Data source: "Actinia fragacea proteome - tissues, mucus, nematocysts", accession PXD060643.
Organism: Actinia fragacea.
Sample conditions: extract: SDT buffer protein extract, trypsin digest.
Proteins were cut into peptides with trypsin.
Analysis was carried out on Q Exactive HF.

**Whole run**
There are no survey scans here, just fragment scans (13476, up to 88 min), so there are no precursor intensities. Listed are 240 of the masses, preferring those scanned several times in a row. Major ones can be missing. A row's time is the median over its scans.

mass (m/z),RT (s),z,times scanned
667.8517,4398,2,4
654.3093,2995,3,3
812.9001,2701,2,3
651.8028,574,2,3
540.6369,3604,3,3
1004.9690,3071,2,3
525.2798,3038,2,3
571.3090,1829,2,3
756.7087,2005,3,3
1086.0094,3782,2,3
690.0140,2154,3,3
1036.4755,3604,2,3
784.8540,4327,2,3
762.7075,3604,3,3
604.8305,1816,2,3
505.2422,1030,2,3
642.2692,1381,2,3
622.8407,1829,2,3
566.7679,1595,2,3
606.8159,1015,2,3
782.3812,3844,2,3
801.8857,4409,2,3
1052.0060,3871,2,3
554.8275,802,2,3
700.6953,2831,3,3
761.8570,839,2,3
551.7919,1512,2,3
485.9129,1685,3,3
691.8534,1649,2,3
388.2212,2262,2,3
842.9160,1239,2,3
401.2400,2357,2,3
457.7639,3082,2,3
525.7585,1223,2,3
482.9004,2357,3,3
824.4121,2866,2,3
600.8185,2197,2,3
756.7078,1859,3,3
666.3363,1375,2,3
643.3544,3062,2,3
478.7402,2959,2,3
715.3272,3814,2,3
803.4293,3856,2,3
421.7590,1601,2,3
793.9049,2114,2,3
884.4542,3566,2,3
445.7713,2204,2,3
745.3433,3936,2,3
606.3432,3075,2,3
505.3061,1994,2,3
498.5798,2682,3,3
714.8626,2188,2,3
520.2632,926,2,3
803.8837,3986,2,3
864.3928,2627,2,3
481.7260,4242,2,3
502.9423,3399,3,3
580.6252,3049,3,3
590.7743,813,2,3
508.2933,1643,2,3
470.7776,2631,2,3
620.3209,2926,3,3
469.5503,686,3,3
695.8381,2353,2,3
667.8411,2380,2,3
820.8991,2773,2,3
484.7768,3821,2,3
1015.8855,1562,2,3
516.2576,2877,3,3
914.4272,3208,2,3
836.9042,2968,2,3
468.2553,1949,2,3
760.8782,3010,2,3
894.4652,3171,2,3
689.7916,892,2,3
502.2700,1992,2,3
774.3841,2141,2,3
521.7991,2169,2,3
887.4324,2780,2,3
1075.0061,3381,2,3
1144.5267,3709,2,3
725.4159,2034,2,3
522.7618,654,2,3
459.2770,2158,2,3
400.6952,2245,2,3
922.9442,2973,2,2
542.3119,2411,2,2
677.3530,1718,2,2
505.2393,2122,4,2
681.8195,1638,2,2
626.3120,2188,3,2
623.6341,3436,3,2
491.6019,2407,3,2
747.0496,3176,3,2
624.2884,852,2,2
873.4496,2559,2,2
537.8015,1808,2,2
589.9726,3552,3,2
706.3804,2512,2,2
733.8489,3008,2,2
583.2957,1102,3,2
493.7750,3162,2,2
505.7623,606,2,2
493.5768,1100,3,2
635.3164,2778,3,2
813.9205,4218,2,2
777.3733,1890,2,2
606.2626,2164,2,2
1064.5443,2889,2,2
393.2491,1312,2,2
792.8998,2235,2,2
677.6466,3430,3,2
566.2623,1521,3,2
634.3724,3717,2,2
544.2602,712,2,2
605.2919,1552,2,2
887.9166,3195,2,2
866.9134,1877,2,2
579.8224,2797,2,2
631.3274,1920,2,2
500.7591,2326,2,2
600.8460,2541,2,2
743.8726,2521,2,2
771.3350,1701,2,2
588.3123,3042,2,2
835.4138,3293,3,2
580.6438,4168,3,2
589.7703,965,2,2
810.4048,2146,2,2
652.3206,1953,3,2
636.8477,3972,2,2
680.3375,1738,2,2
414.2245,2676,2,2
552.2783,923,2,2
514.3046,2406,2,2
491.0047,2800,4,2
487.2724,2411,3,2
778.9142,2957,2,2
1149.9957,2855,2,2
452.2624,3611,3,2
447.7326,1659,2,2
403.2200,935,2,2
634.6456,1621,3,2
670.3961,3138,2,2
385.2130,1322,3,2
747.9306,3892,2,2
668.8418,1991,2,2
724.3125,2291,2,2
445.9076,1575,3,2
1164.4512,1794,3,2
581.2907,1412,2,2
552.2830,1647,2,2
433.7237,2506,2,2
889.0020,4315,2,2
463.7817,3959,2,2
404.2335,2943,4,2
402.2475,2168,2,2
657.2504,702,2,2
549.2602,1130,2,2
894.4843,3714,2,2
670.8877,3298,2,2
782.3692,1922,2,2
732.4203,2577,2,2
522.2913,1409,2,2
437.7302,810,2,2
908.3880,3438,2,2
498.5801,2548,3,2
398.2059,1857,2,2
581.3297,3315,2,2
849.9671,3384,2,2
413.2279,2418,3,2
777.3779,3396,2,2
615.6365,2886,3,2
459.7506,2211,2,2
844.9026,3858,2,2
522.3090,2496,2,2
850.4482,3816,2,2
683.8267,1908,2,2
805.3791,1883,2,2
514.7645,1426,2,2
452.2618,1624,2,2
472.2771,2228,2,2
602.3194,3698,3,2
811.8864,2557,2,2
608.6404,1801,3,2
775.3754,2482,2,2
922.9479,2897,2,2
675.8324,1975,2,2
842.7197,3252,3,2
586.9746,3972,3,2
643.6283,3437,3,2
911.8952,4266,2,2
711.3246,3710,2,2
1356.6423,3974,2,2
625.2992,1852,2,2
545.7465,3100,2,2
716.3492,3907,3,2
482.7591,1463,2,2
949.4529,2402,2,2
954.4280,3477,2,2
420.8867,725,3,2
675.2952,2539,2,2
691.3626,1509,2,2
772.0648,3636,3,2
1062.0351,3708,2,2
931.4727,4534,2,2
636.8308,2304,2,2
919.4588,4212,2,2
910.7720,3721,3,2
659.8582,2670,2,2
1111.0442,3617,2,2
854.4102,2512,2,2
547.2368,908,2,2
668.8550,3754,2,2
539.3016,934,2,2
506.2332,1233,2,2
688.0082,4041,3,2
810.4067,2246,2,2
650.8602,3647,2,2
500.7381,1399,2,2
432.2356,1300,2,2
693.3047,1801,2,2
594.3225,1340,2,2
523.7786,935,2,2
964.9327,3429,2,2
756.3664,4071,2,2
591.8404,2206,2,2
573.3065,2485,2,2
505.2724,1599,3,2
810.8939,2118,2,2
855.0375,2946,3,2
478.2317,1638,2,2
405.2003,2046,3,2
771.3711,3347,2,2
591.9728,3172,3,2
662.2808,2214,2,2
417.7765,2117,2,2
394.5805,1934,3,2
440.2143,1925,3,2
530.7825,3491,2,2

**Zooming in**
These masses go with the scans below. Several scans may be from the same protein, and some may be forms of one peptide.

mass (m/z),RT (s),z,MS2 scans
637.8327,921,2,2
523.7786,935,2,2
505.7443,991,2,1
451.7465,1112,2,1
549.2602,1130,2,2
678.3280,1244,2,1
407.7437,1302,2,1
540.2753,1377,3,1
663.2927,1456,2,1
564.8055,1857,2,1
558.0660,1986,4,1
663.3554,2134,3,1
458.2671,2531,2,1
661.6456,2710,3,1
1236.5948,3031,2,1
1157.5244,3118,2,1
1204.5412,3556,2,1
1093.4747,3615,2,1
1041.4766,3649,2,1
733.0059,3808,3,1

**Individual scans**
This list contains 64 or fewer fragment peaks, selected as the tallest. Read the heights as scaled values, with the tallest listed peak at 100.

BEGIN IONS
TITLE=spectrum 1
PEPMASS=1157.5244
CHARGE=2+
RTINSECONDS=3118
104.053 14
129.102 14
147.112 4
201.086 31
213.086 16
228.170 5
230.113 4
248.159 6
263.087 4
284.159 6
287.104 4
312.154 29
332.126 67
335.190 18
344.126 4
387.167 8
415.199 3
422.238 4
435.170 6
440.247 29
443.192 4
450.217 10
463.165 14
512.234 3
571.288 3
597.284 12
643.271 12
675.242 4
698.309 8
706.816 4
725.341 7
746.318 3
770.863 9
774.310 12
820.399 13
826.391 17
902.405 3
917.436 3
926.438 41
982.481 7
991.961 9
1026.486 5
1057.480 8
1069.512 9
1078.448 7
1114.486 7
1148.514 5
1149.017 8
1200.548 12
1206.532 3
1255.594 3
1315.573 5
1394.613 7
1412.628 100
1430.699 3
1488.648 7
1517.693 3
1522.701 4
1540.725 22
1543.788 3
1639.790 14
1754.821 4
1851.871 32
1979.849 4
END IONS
Rank 1: AEMMPDVKPDMSGVTQFDSTK
Confidence in the match: 99%
Source protein: Microtubule-associated protein futsch-like (LOC116298974, A0A6P8ICI1, Actinia tenebrosa)
Peak identities:
147.112 → y1
248.159 → y2
335.190 → y3
450.217 → y4
597.284 → y5
725.341 → y6
826.391 → y7
982.481 → y9
1069.512 → y10
1200.548 → y11
1315.573 → y12
1412.628 → y13
706.816 → y13^2+
1540.725 → y14
770.863 → y14^2+
1639.790 → y15
820.399 → y15^2+
1754.821 → y16
1851.871 → y17
926.438 → y17^2+
991.961 → y18^2+
1057.480 → y19^2+
201.086 → b2
332.126 → b3
463.165 → b4
675.242 → b6
774.310 → b7
902.405 → b8
1114.486 → b10
1488.648 → b14
1979.849 → b18
129.102 → y1-H2O
1394.613 → y13-H2O
698.309 → y13-NH3^2+
1522.701 → y14-H2O
917.436 → y17-H2O^2+
435.170 → a4
746.318 → a7
1148.514 → p-H2O^2+
213.086 → int PD
228.170 → int VK
230.113 → int TQ
263.087 → int MM
312.154 → int PDV
344.126 → int MPD
440.247 → int PDVK
443.192 → int MPDV
104.053 → imm. M
1149.017 → p-H2O^2+ 13C

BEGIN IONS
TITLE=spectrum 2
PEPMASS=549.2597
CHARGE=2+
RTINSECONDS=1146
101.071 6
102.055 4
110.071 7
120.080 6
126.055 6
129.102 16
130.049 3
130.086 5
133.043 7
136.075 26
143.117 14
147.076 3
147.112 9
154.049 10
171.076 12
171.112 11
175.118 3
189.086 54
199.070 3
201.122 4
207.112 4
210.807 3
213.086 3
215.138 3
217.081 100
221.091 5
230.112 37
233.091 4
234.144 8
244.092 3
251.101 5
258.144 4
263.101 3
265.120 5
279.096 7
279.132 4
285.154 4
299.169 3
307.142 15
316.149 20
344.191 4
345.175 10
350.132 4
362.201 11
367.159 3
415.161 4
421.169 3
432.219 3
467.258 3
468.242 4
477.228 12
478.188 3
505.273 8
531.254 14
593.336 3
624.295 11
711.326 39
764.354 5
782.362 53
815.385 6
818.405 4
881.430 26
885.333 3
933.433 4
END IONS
Rank 1: SEVASFDQSK
Confidence in the match: 99%
Source protein: Microtubule-associated protein futsch-like (LOC116298974, A0A6P8ICI1, Actinia tenebrosa)
Peak identities:
147.112 → y1
234.144 → y2
362.201 → y3
477.228 → y4
624.295 → y5
711.326 → y6
782.362 → y7
881.430 → y8
217.081 → b2
316.149 → b3
129.102 → y1-H2O
130.086 → y1-NH3
344.191 → y3-H2O
345.175 → y3-NH3
764.354 → y7-H2O
432.219 → y8-H2O^2+
199.070 → b2-H2O
189.086 → a2
143.117 → int VA-CO
171.112 → int VA
244.092 → int DQ
258.144 → int VAS
263.101 → int FD
350.132 → int SFD
421.169 → int ASFD
478.188 → int SFDQ
101.071 → imm. Q
102.055 → imm. E
120.080 → imm. F

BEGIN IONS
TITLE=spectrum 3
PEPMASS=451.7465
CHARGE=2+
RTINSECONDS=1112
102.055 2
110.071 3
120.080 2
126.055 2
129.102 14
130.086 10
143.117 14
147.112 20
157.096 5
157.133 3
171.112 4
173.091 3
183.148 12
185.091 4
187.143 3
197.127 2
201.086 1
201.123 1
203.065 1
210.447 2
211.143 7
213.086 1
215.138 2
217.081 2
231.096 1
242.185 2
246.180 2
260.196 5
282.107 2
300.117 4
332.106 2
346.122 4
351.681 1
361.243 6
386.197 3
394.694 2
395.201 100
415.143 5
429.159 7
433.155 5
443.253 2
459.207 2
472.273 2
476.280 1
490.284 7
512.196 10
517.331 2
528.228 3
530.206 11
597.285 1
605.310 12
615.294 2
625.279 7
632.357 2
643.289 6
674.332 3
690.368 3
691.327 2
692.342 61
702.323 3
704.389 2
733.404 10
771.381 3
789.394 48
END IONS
Rank 1: LPSDETIK
Confidence in the match: 99%
Source protein: Microtubule-associated protein futsch-like (LOC116298974, A0A6P8ICI1, Actinia tenebrosa)
Peak identities:
147.112 → y1
260.196 → y2
361.243 → y3
490.284 → y4
605.310 → y5
692.342 → y6
789.394 → y7
395.201 → y7^2+
211.143 → b2
643.289 → b6
129.102 → y1-H2O
130.086 → y1-NH3
242.185 → y2-H2O
472.273 → y4-H2O
674.332 → y6-H2O
771.381 → y7-H2O
386.197 → y7-H2O^2+
625.279 → b6-H2O
183.148 → a2
615.294 → a6
157.096 → int PS-CO
185.091 → int PS
187.143 → int TI-CO
197.127 → int TI-H2O
203.065 → int SD
213.086 → int ET-H2O
215.138 → int TI
231.096 → int ET
282.107 → int PSD-H2O
300.117 → int PSD
332.106 → int SDE
346.122 → int DET
429.159 → int PSDE
433.155 → int SDET
459.207 → int DETI
530.206 → int PSDET
102.055 → imm. E

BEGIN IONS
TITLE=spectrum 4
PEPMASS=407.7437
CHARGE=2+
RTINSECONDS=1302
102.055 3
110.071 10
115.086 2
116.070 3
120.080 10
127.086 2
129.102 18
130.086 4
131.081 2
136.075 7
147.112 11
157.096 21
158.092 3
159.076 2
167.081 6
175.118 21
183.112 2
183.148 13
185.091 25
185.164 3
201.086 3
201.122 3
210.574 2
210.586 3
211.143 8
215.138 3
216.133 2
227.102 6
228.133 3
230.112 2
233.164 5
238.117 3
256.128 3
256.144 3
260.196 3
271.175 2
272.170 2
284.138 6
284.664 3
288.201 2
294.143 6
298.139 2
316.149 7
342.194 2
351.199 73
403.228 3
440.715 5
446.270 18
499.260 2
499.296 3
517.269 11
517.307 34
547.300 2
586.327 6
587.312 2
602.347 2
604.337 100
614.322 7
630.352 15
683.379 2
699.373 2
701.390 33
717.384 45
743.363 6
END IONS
Rank 1: LPSAGTLR
Confidence in the match: 99%
Source protein: Microtubule-associated protein futsch-like (LOC116298974, A0A6P8ICI1, Actinia tenebrosa)
Peak identities:
175.118 → y1
288.201 → y2
446.270 → y4
517.307 → y5
604.337 → y6
701.390 → y7
351.199 → y7^2+
211.143 → b2
158.092 → y1-NH3
271.175 → y2-NH3
499.296 → y5-H2O
586.327 → y6-H2O
587.312 → y6-NH3
683.379 → y7-H2O
342.194 → y7-H2O^2+
183.148 → a2
131.081 → int SA-CO
157.096 → int PS-CO
159.076 → int SA
167.081 → int PS-H2O
185.091 → int PS
215.138 → int TL
230.112 → int AGT
238.117 → int PSA-H2O
256.128 → int PSA

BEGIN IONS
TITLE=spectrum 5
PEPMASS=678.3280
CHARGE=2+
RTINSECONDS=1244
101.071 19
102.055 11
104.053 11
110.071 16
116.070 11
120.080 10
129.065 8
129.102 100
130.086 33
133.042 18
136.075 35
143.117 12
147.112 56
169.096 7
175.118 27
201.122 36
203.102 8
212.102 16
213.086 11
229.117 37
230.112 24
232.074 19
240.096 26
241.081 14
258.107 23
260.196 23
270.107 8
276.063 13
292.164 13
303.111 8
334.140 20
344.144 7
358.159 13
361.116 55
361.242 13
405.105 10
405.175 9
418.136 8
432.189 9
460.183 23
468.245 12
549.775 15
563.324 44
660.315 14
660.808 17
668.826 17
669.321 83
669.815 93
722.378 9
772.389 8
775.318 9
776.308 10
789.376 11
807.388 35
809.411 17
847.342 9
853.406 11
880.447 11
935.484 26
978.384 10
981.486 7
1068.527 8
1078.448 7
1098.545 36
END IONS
Rank 1: QEYKEDAMTLK
Confidence in the match: 99%
Source protein: Proteasome subunit alpha type (LOC116295882, A0A6P8HWG9, Actinia tenebrosa)
Peak identities:
147.112 → y1
260.196 → y2
361.242 → y3
563.324 → y5
807.388 → y7
935.484 → y8
468.245 → y8^2+
1098.545 → y9
549.775 → y9^2+
258.107 → b2
129.102 → y1-H2O
130.086 → y1-NH3
789.376 → y7-H2O
240.096 → b2-H2O
241.081 → b2-NH3
775.318 → b6-H2O
776.308 → b6-NH3
847.342 → b7-NH3
978.384 → b8-NH3
1078.448 → b9-H2O
101.071 → a1
230.112 → a2
669.321 → p-H2O^2+
669.815 → p-NH3^2+
292.164 → int YK
102.055 → imm. E
104.053 → imm. M
136.075 → imm. Y

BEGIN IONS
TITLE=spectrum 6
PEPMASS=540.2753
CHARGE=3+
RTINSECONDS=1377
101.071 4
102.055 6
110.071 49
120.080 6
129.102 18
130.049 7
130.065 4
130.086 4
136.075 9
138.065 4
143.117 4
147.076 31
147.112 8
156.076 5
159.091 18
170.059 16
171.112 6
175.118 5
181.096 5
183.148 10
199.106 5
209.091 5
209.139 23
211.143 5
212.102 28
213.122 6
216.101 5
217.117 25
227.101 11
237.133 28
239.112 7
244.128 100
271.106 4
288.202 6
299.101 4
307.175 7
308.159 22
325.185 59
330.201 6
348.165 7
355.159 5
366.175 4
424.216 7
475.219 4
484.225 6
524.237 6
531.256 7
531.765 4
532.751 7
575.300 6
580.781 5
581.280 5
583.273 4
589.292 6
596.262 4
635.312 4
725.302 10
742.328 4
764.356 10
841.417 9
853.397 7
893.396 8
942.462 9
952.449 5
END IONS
Rank 1: HVETEEKNPLPTPQ
Confidence in the match: 99%
Source protein: Microtubule-associated protein futsch-like (LOC116298974, A0A6P8ICI1, Actinia tenebrosa)
Peak identities:
147.076 → y1
244.128 → y2
237.133 → b2
366.175 → b3
596.262 → b5
725.302 → b6
853.397 → b7
484.225 → b8^2+
532.751 → b9^2+
589.292 → b10^2+
130.049 → y1-NH3
227.101 → y2-NH3
424.216 → y4-H2O
348.165 → b3-H2O
475.219 → b8-H2O^2+
524.237 → b9-NH3^2+
580.781 → b10-NH3^2+
209.139 → a2
171.112 → int PT-CO
181.096 → int PT-H2O
183.148 → int PL-CO
199.106 → int PT
211.143 → int PL
212.102 → int NP
325.185 → int NPL
101.071 → imm. Q
102.055 → imm. E
110.071 → imm. H
581.280 → b10-NH3^2+ 13C

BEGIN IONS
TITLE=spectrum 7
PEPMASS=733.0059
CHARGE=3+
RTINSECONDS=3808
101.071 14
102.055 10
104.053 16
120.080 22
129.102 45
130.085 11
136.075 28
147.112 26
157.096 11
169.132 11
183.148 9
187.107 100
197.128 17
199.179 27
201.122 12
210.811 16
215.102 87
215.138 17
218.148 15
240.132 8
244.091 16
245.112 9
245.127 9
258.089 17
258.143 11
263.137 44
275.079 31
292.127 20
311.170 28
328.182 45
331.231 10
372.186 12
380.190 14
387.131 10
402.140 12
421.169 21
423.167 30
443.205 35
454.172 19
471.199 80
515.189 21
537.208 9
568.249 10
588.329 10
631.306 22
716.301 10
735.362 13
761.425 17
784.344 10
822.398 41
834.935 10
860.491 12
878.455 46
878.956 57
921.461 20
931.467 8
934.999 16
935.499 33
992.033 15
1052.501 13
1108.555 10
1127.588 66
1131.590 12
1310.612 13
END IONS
Rank 1: YQEPIPC[Carbamidomethyl]EQMVSSLC[Carbamidomethyl]DLK
Confidence in the match: 90%
Source protein: Proteasome subunit alpha type (LOC116295882, A0A6P8HWG9, Actinia tenebrosa)
Peak identities:
147.112 → y1
735.362 → y6
822.398 → y7
921.461 → y8
1052.501 → y9
292.127 → b2
421.169 → b3
631.306 → b5
129.102 → y1-H2O
130.085 → y1-NH3
101.071 → imm. Q
102.055 → imm. E
104.053 → imm. M
136.075 → imm. Y

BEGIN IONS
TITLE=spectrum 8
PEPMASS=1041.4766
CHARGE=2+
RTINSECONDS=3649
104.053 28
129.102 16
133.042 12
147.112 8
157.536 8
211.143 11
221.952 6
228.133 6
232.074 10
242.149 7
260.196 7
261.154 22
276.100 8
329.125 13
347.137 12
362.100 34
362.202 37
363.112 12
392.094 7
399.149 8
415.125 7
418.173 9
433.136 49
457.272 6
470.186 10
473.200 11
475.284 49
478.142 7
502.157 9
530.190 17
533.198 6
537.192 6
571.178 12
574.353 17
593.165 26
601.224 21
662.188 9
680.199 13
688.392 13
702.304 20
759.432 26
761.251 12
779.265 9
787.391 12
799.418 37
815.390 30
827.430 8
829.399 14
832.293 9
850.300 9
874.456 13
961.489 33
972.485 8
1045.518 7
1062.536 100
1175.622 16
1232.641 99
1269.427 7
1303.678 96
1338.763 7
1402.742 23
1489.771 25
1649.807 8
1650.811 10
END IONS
Rank 1: DDMAC[Carbamidomethyl]SVAGITSDANVLTNK
Confidence in the match: 99%
Source protein: Proteasome subunit alpha type (LOC116295882, A0A6P8HWG9, Actinia tenebrosa)
Peak identities:
147.112 → y1
261.154 → y2
362.202 → y3
475.284 → y4
574.353 → y5
688.392 → y6
759.432 → y7
874.456 → y8
961.489 → y9
1062.536 → y10
1175.622 → y11
1232.641 → y12
1303.678 → y13
1402.742 → y14
1489.771 → y15
1649.807 → y16
362.100 → b3
433.136 → b4
593.165 → b5
680.199 → b6
779.265 → b7
850.300 → b8
129.102 → y1-H2O
457.272 → y4-H2O
1045.518 → y10-NH3
415.125 → b4-H2O
662.188 → b6-H2O
761.251 → b7-H2O
832.293 → b8-H2O
228.133 → int VAG
232.074 → int AC[Carbamidomethyl]
242.149 → int AGI
329.125 → int C[Carbamidomethyl]SV-H2O
347.137 → int C[Carbamidomethyl]SV
363.112 → int MAC[Carbamidomethyl]
418.173 → int AC[Carbamidomethyl]SV
478.142 → int DMAC[Carbamidomethyl]
104.053 → imm. M
133.042 → imm. C(cam)
1650.811 → y16 13C

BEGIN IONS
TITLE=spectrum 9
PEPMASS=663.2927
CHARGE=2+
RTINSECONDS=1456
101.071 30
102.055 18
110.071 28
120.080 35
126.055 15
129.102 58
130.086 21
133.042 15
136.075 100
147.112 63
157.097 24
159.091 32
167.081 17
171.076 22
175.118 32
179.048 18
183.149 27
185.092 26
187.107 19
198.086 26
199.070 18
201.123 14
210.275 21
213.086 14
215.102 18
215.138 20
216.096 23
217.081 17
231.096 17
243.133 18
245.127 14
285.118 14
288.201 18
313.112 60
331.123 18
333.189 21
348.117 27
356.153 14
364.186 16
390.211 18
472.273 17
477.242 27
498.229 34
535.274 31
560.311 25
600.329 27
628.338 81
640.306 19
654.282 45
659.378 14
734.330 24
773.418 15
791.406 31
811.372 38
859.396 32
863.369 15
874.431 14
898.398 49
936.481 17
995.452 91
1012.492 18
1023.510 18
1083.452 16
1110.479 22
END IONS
Rank 1: QSDPSGNYSGWK
Confidence in the match: 99%
Source protein: Proteasome subunit alpha type (LOC116295882, A0A6P8HWG9, Actinia tenebrosa)
Peak identities:
147.112 → y1
333.189 → y2
390.211 → y3
477.242 → y4
640.306 → y5
811.372 → y7
898.398 → y8
995.452 → y9
498.229 → y9^2+
1110.479 → y10
216.096 → b2
331.123 → b3
129.102 → y1-H2O
130.086 → y1-NH3
198.086 → b2-H2O
199.070 → b2-NH3
313.112 → b3-H2O
101.071 → a1
654.282 → p-H2O^2+
157.097 → int PS-CO
167.081 → int PS-H2O
185.092 → int PS
213.086 → int DP
356.153 → int PSGN
136.075 → imm. Y
159.091 → imm. W

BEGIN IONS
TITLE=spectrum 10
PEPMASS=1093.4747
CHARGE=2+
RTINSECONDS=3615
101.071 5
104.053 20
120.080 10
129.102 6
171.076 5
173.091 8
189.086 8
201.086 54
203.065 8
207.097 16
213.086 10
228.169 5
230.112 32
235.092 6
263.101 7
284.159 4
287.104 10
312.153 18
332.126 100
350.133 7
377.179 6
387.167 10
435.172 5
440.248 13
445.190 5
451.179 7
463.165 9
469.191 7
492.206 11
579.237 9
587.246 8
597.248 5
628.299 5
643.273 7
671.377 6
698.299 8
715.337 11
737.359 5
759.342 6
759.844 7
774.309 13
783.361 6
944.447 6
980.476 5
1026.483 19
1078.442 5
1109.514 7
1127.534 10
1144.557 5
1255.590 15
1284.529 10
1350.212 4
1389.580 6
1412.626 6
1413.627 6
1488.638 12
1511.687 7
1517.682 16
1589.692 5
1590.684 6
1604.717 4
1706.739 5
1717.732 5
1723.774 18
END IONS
Relative to scan 1, the neutral mass is about 128.10 Da lighter. The peaks in common include scan 1's b2, b3, b4, b7 and b14. Shifted by that mass: that scan's y3 to 207.097 (y2 here), y5 to 469.191 (y4 here), y6 to 597.248 (y5 here), y7 to 698.299 (y6 here), y13 to 1284.529 (y12 here).
Rank 1: AEMMPDVKPDMSGVTQFDST
Confidence in the match: 99%
Source protein: Microtubule-associated protein futsch-like (LOC116298974, A0A6P8ICI1, Actinia tenebrosa)
Peak identities:
207.097 → y2
469.191 → y4
597.248 → y5
698.299 → y6
1284.529 → y12
1412.626 → y13
1511.687 → y14
1723.774 → y16
201.086 → b2
332.126 → b3
463.165 → b4
774.309 → b7
1389.580 → b13
1488.638 → b14
1589.692 → b15
1717.732 → b16
189.086 → y2-H2O
451.179 → y4-H2O
579.237 → y5-H2O
1706.739 → y16-NH3
173.091 → a2
435.172 → a4
203.065 → int DS
213.086 → int PD
228.169 → int VK
230.112 → int TQ
263.101 → int FD
312.153 → int PDV
350.133 → int FDS
377.179 → int TQF
440.248 → int PDVK
492.206 → int TQFD
587.246 → int PDMSGV
101.071 → imm. Q
104.053 → imm. M
120.080 → imm. F
1413.627 → y13 13C
1590.684 → b15 13C

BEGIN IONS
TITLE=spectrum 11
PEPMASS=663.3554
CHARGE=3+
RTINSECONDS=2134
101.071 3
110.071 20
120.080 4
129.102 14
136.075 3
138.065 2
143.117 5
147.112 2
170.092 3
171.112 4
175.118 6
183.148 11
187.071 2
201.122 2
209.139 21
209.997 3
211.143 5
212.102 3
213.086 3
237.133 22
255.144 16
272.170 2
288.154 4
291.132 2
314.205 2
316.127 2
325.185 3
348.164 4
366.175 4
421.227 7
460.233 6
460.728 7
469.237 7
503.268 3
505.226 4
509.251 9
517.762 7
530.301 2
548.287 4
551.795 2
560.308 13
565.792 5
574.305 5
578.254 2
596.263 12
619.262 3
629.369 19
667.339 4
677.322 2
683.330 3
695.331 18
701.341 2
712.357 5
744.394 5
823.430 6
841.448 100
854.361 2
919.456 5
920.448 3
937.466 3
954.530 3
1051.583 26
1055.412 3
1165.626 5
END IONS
Rank 1: HVETEVKNPLPDVQNIR
Confidence in the match: 99%
Source protein: Microtubule-associated protein futsch-like (LOC116298974, A0A6P8ICI1, Actinia tenebrosa)
Peak identities:
175.118 → y1
530.301 → y4
629.369 → y5
744.394 → y6
841.448 → y7
421.227 → y7^2+
954.530 → y8
1051.583 → y9
1165.626 → y10
237.133 → b2
366.175 → b3
596.263 → b5
695.331 → b6
823.430 → b7
937.466 → b8
469.237 → b8^2+
517.762 → b9^2+
574.305 → b10^2+
348.164 → b3-H2O
578.254 → b5-H2O
677.322 → b6-H2O
919.456 → b8-H2O
920.448 → b8-NH3
460.233 → b8-H2O^2+
460.728 → b8-NH3^2+
509.251 → b9-NH3^2+
565.792 → b10-NH3^2+
209.139 → a2
667.339 → a6
183.148 → int PL-CO
211.143 → int PL
212.102 → int NP
213.086 → int PD
325.185 → int NPL
101.071 → imm. Q
110.071 → imm. H

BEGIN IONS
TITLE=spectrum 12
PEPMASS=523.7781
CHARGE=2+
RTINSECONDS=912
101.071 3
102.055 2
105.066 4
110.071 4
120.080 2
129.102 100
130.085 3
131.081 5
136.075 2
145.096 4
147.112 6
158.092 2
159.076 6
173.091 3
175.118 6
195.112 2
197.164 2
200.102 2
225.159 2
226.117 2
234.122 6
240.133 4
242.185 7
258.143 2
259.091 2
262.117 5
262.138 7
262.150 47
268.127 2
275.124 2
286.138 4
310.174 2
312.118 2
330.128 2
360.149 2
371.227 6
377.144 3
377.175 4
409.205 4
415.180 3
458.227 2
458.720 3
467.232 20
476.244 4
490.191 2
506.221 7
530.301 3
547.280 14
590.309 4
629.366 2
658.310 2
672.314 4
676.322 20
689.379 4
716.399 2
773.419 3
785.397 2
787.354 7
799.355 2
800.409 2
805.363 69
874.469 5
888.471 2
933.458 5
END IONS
Rank 1: IKEEAVDSR
Confidence in the match: 99%
Source protein: Microtubule-associated protein futsch-like (LOC116298974, A0A6P8ICI1, Actinia tenebrosa)
Peak identities:
175.118 → y1
262.150 → y2
377.175 → y3
476.244 → y4
547.280 → y5
676.322 → y6
805.363 → y7
933.458 → y8
467.232 → y8^2+
242.185 → b2
371.227 → b3
785.397 → b7
158.092 → y1-NH3
360.149 → y3-NH3
658.310 → y6-H2O
787.354 → y7-H2O
458.720 → y8-NH3^2+
225.159 → b2-NH3
240.133 → int KE-H2O
258.143 → int KE
259.091 → int EE
286.138 → int AVD
312.118 → int EEA-H2O
330.128 → int EEA
415.180 → int EAVD
102.055 → imm. E

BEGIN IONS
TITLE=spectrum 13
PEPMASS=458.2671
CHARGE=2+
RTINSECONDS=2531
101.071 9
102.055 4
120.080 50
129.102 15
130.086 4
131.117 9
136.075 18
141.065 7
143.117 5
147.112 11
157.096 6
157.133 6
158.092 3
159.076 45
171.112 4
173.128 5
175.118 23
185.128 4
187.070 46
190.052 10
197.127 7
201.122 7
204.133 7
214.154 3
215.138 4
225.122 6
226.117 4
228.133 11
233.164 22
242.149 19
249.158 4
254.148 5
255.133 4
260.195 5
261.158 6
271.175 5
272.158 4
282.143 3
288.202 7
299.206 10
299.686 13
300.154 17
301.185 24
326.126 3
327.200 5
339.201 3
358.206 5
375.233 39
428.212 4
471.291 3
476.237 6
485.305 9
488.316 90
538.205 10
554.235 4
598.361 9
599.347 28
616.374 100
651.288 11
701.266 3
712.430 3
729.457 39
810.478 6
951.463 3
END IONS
Rank 1: DALQLSIR
Confidence in the match: 99%
Source protein: Proteasome subunit alpha type (LOC116295882, A0A6P8HWG9, Actinia tenebrosa)
Peak identities:
175.118 → y1
288.202 → y2
375.233 → y3
488.316 → y4
616.374 → y5
729.457 → y6
187.070 → b2
300.154 → b3
428.212 → b4
158.092 → y1-NH3
271.175 → y2-NH3
358.206 → y3-NH3
471.291 → y4-NH3
598.361 → y5-H2O
599.347 → y5-NH3
299.686 → y5-H2O^2+
712.430 → y6-NH3
282.143 → b3-H2O
159.076 → a2
272.158 → a3
157.133 → int AL-CO
173.128 → int LS-CO
185.128 → int AL
201.122 → int LS
214.154 → int LQ-CO
242.149 → int LQ
101.071 → imm. Q

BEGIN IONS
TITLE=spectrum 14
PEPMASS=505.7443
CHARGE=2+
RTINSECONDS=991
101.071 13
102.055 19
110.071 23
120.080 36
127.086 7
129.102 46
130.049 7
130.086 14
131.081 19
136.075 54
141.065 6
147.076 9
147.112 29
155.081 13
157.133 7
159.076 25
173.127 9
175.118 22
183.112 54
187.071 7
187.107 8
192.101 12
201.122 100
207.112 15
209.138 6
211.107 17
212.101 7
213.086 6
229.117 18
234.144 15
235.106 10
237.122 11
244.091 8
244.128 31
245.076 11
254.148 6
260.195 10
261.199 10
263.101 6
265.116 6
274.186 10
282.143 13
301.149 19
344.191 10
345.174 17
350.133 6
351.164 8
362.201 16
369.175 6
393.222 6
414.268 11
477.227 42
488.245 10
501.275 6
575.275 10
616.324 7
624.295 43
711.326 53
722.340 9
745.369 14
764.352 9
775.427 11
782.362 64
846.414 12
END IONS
Compared with scan 2, this peptide measures about 87.03 Da lighter. The peaks in common include scan 2's y1, y2, y3, y4, y5, y6 and y7. Moved by the same mass: that scan's b3 to 229.117 (b2 here).
Rank 1: EVASFDQSK
Confidence in the match: 99%
Source protein: Microtubule-associated protein futsch-like (LOC116298974, A0A6P8ICI1, Actinia tenebrosa)
Peak identities:
147.112 → y1
234.144 → y2
362.201 → y3
477.227 → y4
624.295 → y5
711.326 → y6
782.362 → y7
229.117 → b2
129.102 → y1-H2O
130.086 → y1-NH3
344.191 → y3-H2O
345.174 → y3-NH3
764.352 → y7-H2O
211.107 → b2-H2O
282.143 → b3-H2O
369.175 → b4-H2O
102.055 → a1
201.122 → a2
131.081 → int AS-CO
141.065 → int AS-H2O
159.076 → int AS
207.112 → int SF-CO
235.106 → int SF
244.091 → int DQ
263.101 → int FD
350.133 → int SFD
101.071 → imm. Q
120.080 → imm. F

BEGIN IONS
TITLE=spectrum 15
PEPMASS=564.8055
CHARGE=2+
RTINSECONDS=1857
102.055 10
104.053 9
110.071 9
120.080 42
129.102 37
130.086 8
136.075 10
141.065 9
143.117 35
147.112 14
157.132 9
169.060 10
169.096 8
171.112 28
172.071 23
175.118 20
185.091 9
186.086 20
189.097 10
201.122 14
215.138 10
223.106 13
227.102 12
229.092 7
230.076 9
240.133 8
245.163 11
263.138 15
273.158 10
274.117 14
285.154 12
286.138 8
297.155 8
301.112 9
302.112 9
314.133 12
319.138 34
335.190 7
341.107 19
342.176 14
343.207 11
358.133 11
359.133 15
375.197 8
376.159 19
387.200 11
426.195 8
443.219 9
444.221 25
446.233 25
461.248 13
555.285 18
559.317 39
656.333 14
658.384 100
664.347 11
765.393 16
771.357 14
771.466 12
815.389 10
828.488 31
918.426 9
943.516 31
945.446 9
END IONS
Rank 1: ANDGIVLAAER
Confidence in the match: 99%
Source protein: Proteasome subunit alpha type (LOC116295882, A0A6P8HWG9, Actinia tenebrosa)
Peak identities:
175.118 → y1
375.197 → y3
446.233 → y4
559.317 → y5
658.384 → y6
771.466 → y7
828.488 → y8
943.516 → y9
186.086 → b2
301.112 → b3
358.133 → b4
169.060 → b2-NH3
341.107 → b4-NH3
286.138 → int DGI
102.055 → imm. E

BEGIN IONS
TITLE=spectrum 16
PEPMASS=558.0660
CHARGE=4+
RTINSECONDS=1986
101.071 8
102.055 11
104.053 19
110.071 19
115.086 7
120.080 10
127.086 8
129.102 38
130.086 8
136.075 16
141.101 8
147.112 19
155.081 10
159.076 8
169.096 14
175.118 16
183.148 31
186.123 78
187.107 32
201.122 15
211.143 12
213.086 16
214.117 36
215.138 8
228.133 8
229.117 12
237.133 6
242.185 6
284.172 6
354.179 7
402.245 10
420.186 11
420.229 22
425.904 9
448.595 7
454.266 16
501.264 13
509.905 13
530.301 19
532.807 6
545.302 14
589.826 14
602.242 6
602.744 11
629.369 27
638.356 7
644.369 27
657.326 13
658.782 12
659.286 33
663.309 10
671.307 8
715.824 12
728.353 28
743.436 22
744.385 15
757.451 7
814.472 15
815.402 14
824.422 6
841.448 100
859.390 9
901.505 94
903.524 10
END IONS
Against scan 11, the neutral mass is about 241.19 Da heavier. The peaks in common include scan 11's y1, y4, y5 and y7. Moved by the same mass, divided by the ion's charge: that scan's b8^2+ to 589.826 (b10^2+ here), b9^2+ to 638.356 (b11^2+ here).
Rank 1: LKHVETEVKNPLPDVQNIR
Confidence in the match: 99%
Source protein: Microtubule-associated protein futsch-like (LOC116298974, A0A6P8ICI1, Actinia tenebrosa)
Peak identities:
175.118 → y1
402.245 → y3
530.301 → y4
629.369 → y5
841.448 → y7
242.185 → b2
127.086 → b3^3+
532.807 → b9^2+
589.826 → b10^2+
638.356 → b11^2+
425.904 → b11^3+
824.422 → y7-NH3
101.071 → imm. Q
102.055 → imm. E
110.071 → imm. H

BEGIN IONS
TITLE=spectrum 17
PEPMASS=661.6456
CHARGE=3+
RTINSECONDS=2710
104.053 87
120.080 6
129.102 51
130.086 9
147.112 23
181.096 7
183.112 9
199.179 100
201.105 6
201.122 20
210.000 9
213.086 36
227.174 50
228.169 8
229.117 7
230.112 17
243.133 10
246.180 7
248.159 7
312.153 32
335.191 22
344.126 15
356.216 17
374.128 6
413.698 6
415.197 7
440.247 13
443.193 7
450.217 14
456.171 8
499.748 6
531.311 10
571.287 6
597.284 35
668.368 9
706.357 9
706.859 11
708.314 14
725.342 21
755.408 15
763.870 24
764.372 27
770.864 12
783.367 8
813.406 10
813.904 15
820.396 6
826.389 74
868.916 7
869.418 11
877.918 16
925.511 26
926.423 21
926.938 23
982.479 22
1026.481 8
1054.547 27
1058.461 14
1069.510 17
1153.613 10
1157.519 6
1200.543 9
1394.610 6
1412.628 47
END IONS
Against scan 1, this peptide measures about 331.12 Da lighter. Recurring here: that scan's y6, y7, y9, y10, y11, y13, y14^2+ and y15^2+. Shifted by that mass: that scan's b6 to 344.126 (b3 here), b7 to 443.193 (b4 here), b8 to 571.287 (b5 here), b10 to 783.367 (b7 here), b14 to 1157.519 (b11 here).
Rank 1: MPDVKPDMSGVTQFDSTK
Confidence in the match: 99%
Source protein: Microtubule-associated protein futsch-like (LOC116298974, A0A6P8ICI1, Actinia tenebrosa)
Peak identities:
147.112 → y1
248.159 → y2
335.191 → y3
450.217 → y4
597.284 → y5
725.342 → y6
826.389 → y7
413.698 → y7^2+
982.479 → y9
1069.510 → y10
1200.543 → y11
1412.628 → y13
770.864 → y14^2+
820.396 → y15^2+
877.918 → y16^2+
344.126 → b3
443.193 → b4
571.287 → b5
783.367 → b7
1058.461 → b10
1157.519 → b11
129.102 → y1-H2O
130.086 → y1-NH3
708.314 → y6-NH3
1394.610 → y13-H2O
201.105 → a2
415.197 → a4
183.112 → int VT-H2O
201.122 → int VT
213.086 → int PD
228.169 → int VK
230.112 → int TQ
312.153 → int PDV
440.247 → int PDVK
104.053 → imm. M
120.080 → imm. F

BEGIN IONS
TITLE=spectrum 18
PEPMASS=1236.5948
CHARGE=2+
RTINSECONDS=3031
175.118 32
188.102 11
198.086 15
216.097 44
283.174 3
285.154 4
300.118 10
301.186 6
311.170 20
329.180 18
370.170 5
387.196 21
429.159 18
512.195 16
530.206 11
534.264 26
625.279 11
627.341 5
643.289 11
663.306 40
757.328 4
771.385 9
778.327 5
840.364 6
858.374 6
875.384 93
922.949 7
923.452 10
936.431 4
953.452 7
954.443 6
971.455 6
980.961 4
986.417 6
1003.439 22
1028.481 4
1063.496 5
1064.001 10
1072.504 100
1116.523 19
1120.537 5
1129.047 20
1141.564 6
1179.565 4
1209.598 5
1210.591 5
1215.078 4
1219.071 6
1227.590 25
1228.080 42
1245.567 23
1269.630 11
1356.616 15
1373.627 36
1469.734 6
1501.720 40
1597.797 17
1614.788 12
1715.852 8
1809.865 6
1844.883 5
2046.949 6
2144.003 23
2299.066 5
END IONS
Rank 1: NTLPSDETIKQELQPDEFPDR
Confidence in the match: 99%
Source protein: Microtubule-associated protein futsch-like (LOC116298974, A0A6P8ICI1, Actinia tenebrosa)
Peak identities:
175.118 → y1
387.196 → y3
534.264 → y4
663.306 → y5
778.327 → y6
875.384 → y7
1003.439 → y8
1116.523 → y9
1245.567 → y10
1373.627 → y11
1501.720 → y12
1614.788 → y13
1715.852 → y14
1844.883 → y15
922.949 → y15^2+
2046.949 → y17
2144.003 → y18
1072.504 → y18^2+
1129.047 → y19^2+
1179.565 → y20^2+
216.097 → b2
329.180 → b3
757.328 → b7
858.374 → b8
971.455 → b9
1469.734 → b13
1597.797 → b14
1809.865 → b16
370.170 → y3-NH3
986.417 → y8-NH3
1063.496 → y18-H2O^2+
1120.537 → y19-NH3^2+
198.086 → b2-H2O
311.170 → b3-H2O
840.364 → b8-H2O
953.452 → b9-H2O
954.443 → b9-NH3
1209.598 → b11-H2O
1210.591 → b11-NH3
188.102 → a2
301.186 → a3
1227.590 → p-H2O^2+
1228.080 → p-NH3^2+
300.118 → int PSD
429.159 → int PSDE
530.206 → int PSDET
643.289 → int PSDETI
923.452 → y15^2+ 13C
1064.001 → y18-H2O^2+ 13C

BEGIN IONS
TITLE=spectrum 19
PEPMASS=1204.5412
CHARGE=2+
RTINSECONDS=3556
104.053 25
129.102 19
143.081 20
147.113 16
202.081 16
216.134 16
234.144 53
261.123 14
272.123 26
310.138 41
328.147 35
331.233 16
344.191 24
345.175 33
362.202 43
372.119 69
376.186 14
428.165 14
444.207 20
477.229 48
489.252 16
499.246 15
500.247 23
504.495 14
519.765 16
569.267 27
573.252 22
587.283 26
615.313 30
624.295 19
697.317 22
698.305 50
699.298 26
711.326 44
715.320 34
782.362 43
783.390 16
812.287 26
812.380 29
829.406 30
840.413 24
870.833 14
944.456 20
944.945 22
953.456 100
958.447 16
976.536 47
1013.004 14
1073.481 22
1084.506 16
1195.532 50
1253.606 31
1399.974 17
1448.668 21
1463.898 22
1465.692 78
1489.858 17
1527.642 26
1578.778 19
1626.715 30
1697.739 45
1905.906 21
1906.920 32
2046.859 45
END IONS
Against scan 2, the neutral mass is about 1310.56 Da heavier. Recurring here: that scan's y1, y2, y3, y4, y5, y6 and y7. Moved by the same mass: that scan's b2 to 1527.642 (b13 here), b3 to 1626.715 (b14 here).
Rank 1: [Gln->pyro-Glu]-QEMMPETLPDRSEVASFDQSK
Confidence in the match: 99%
Source protein: Microtubule-associated protein futsch-like (LOC116298974, A0A6P8ICI1, Actinia tenebrosa)
Peak identities:
147.113 → y1
234.144 → y2
362.202 → y3
477.229 → y4
624.295 → y5
711.326 → y6
782.362 → y7
1253.606 → y11
1465.692 → y13
1578.778 → y14
840.413 → y15^2+
1905.906 → y17
953.456 → y17^2+
1084.506 → y19^2+
372.119 → b3
1527.642 → b13
1626.715 → b14
1697.739 → b15
2046.859 → b18
129.102 → y1-H2O
216.134 → y2-H2O
344.191 → y3-H2O
345.175 → y3-NH3
1448.668 → y13-NH3
944.456 → y17-H2O^2+
944.945 → y17-NH3^2+
812.287 → b7-H2O
1195.532 → p-H2O^2+
310.138 → int PET-H2O
328.147 → int PET
104.053 → imm. M
1906.920 → y17 13C

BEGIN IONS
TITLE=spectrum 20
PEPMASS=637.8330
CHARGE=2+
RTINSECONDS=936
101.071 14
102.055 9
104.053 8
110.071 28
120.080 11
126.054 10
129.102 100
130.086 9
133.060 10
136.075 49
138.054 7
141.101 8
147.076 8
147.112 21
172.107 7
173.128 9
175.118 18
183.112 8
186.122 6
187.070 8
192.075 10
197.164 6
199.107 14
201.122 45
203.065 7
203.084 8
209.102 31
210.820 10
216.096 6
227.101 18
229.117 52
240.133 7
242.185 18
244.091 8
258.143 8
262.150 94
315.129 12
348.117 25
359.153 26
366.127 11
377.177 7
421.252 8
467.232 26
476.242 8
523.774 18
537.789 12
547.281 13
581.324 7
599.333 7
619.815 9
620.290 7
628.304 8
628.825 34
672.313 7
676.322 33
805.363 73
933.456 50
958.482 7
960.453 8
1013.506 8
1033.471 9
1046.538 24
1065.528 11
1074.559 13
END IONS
Compared with scan 12, this peptide measures about 228.11 Da heavier. The peaks in common include scan 12's y2, y3, y4, y5, y6, y7, y8 and y8^2+. Shifted by that mass: that scan's b3 to 599.333 (b5 here), b7 to 1013.506 (b9 here).
Rank 1: EVIKEEAVDSR
Confidence in the match: 99%
Source protein: Microtubule-associated protein futsch-like (LOC116298974, A0A6P8ICI1, Actinia tenebrosa)
Peak identities:
175.118 → y1
262.150 → y2
377.177 → y3
476.242 → y4
547.281 → y5
676.322 → y6
805.363 → y7
933.456 → y8
467.232 → y8^2+
1046.538 → y9
523.774 → y9^2+
229.117 → b2
599.333 → b5
1013.506 → b9
581.324 → b5-H2O
102.055 → a1
201.122 → a2
628.825 → p-H2O^2+
203.065 → int DS
240.133 → int KE-H2O
242.185 → int IK
258.143 → int KE

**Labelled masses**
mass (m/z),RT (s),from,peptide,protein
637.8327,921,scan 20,EVIKEEAVDSR,Microtubule-associated protein futsch-like (A0A6P8ICI1)
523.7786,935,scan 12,IKEEAVDSR,Microtubule-associated protein futsch-like (A0A6P8ICI1)
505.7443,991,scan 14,EVASFDQSK,Microtubule-associated protein futsch-like (A0A6P8ICI1)
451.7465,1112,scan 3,LPSDETIK,Microtubule-associated protein futsch-like (A0A6P8ICI1)
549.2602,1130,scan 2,SEVASFDQSK,Microtubule-associated protein futsch-like (A0A6P8ICI1)
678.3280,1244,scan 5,QEYKEDAMTLK,Proteasome subunit alpha type (A0A6P8HWG9)
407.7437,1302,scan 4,LPSAGTLR,Microtubule-associated protein futsch-like (A0A6P8ICI1)
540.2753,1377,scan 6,HVETEEKNPLPTPQ,Microtubule-associated protein futsch-like (A0A6P8ICI1)
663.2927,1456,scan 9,QSDPSGNYSGWK,Proteasome subunit alpha type (A0A6P8HWG9)
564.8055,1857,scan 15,ANDGIVLAAER,Proteasome subunit alpha type (A0A6P8HWG9)
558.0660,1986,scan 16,LKHVETEVKNPLPDVQNIR,Microtubule-associated protein futsch-like (A0A6P8ICI1)
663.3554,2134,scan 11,HVETEVKNPLPDVQNIR,Microtubule-associated protein futsch-like (A0A6P8ICI1)
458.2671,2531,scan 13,DALQLSIR,Proteasome subunit alpha type (A0A6P8HWG9)
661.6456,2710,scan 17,MPDVKPDMSGVTQFDSTK,Microtubule-associated protein futsch-like (A0A6P8ICI1)
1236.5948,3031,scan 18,NTLPSDETIKQELQPDEFPDR,Microtubule-associated protein futsch-like (A0A6P8ICI1)
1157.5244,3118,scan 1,AEMMPDVKPDMSGVTQFDSTK,Microtubule-associated protein futsch-like (A0A6P8ICI1)
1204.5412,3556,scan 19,[Gln->pyro-Glu]-QEMMPETLPDRSEVASFDQSK,Microtubule-associated protein futsch-like (A0A6P8ICI1)
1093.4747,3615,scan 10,AEMMPDVKPDMSGVTQFDST,Microtubule-associated protein futsch-like (A0A6P8ICI1)
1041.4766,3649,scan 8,DDMAC[Carbamidomethyl]SVAGITSDANVLTNK,Proteasome subunit alpha type (A0A6P8HWG9)
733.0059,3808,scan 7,YQEPIPC[Carbamidomethyl]EQMVSSLC[Carbamidomethyl]DLK,Proteasome subunit alpha type (A0A6P8HWG9)

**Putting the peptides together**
- Scans 1, 2, 3, 4, 6, 10, 11, 12, 14, 16, 17, 18, 19 and 20: 14 peptides of Microtubule-associated protein futsch-like (LOC116298974, A0A6P8ICI1, Actinia tenebrosa). These scans cover residues 28-48, 96-135, 151-161, 174-187 and 259-287 of its 348 residues.
- Scans 5, 7, 8, 9, 13 and 15: 6 peptides of Proteasome subunit alpha type (LOC116295882, A0A6P8HWG9, Actinia tenebrosa). These scans cover residues 39-49, 70-89, 101-118, 149-160 and 177-195 of its 255 residues.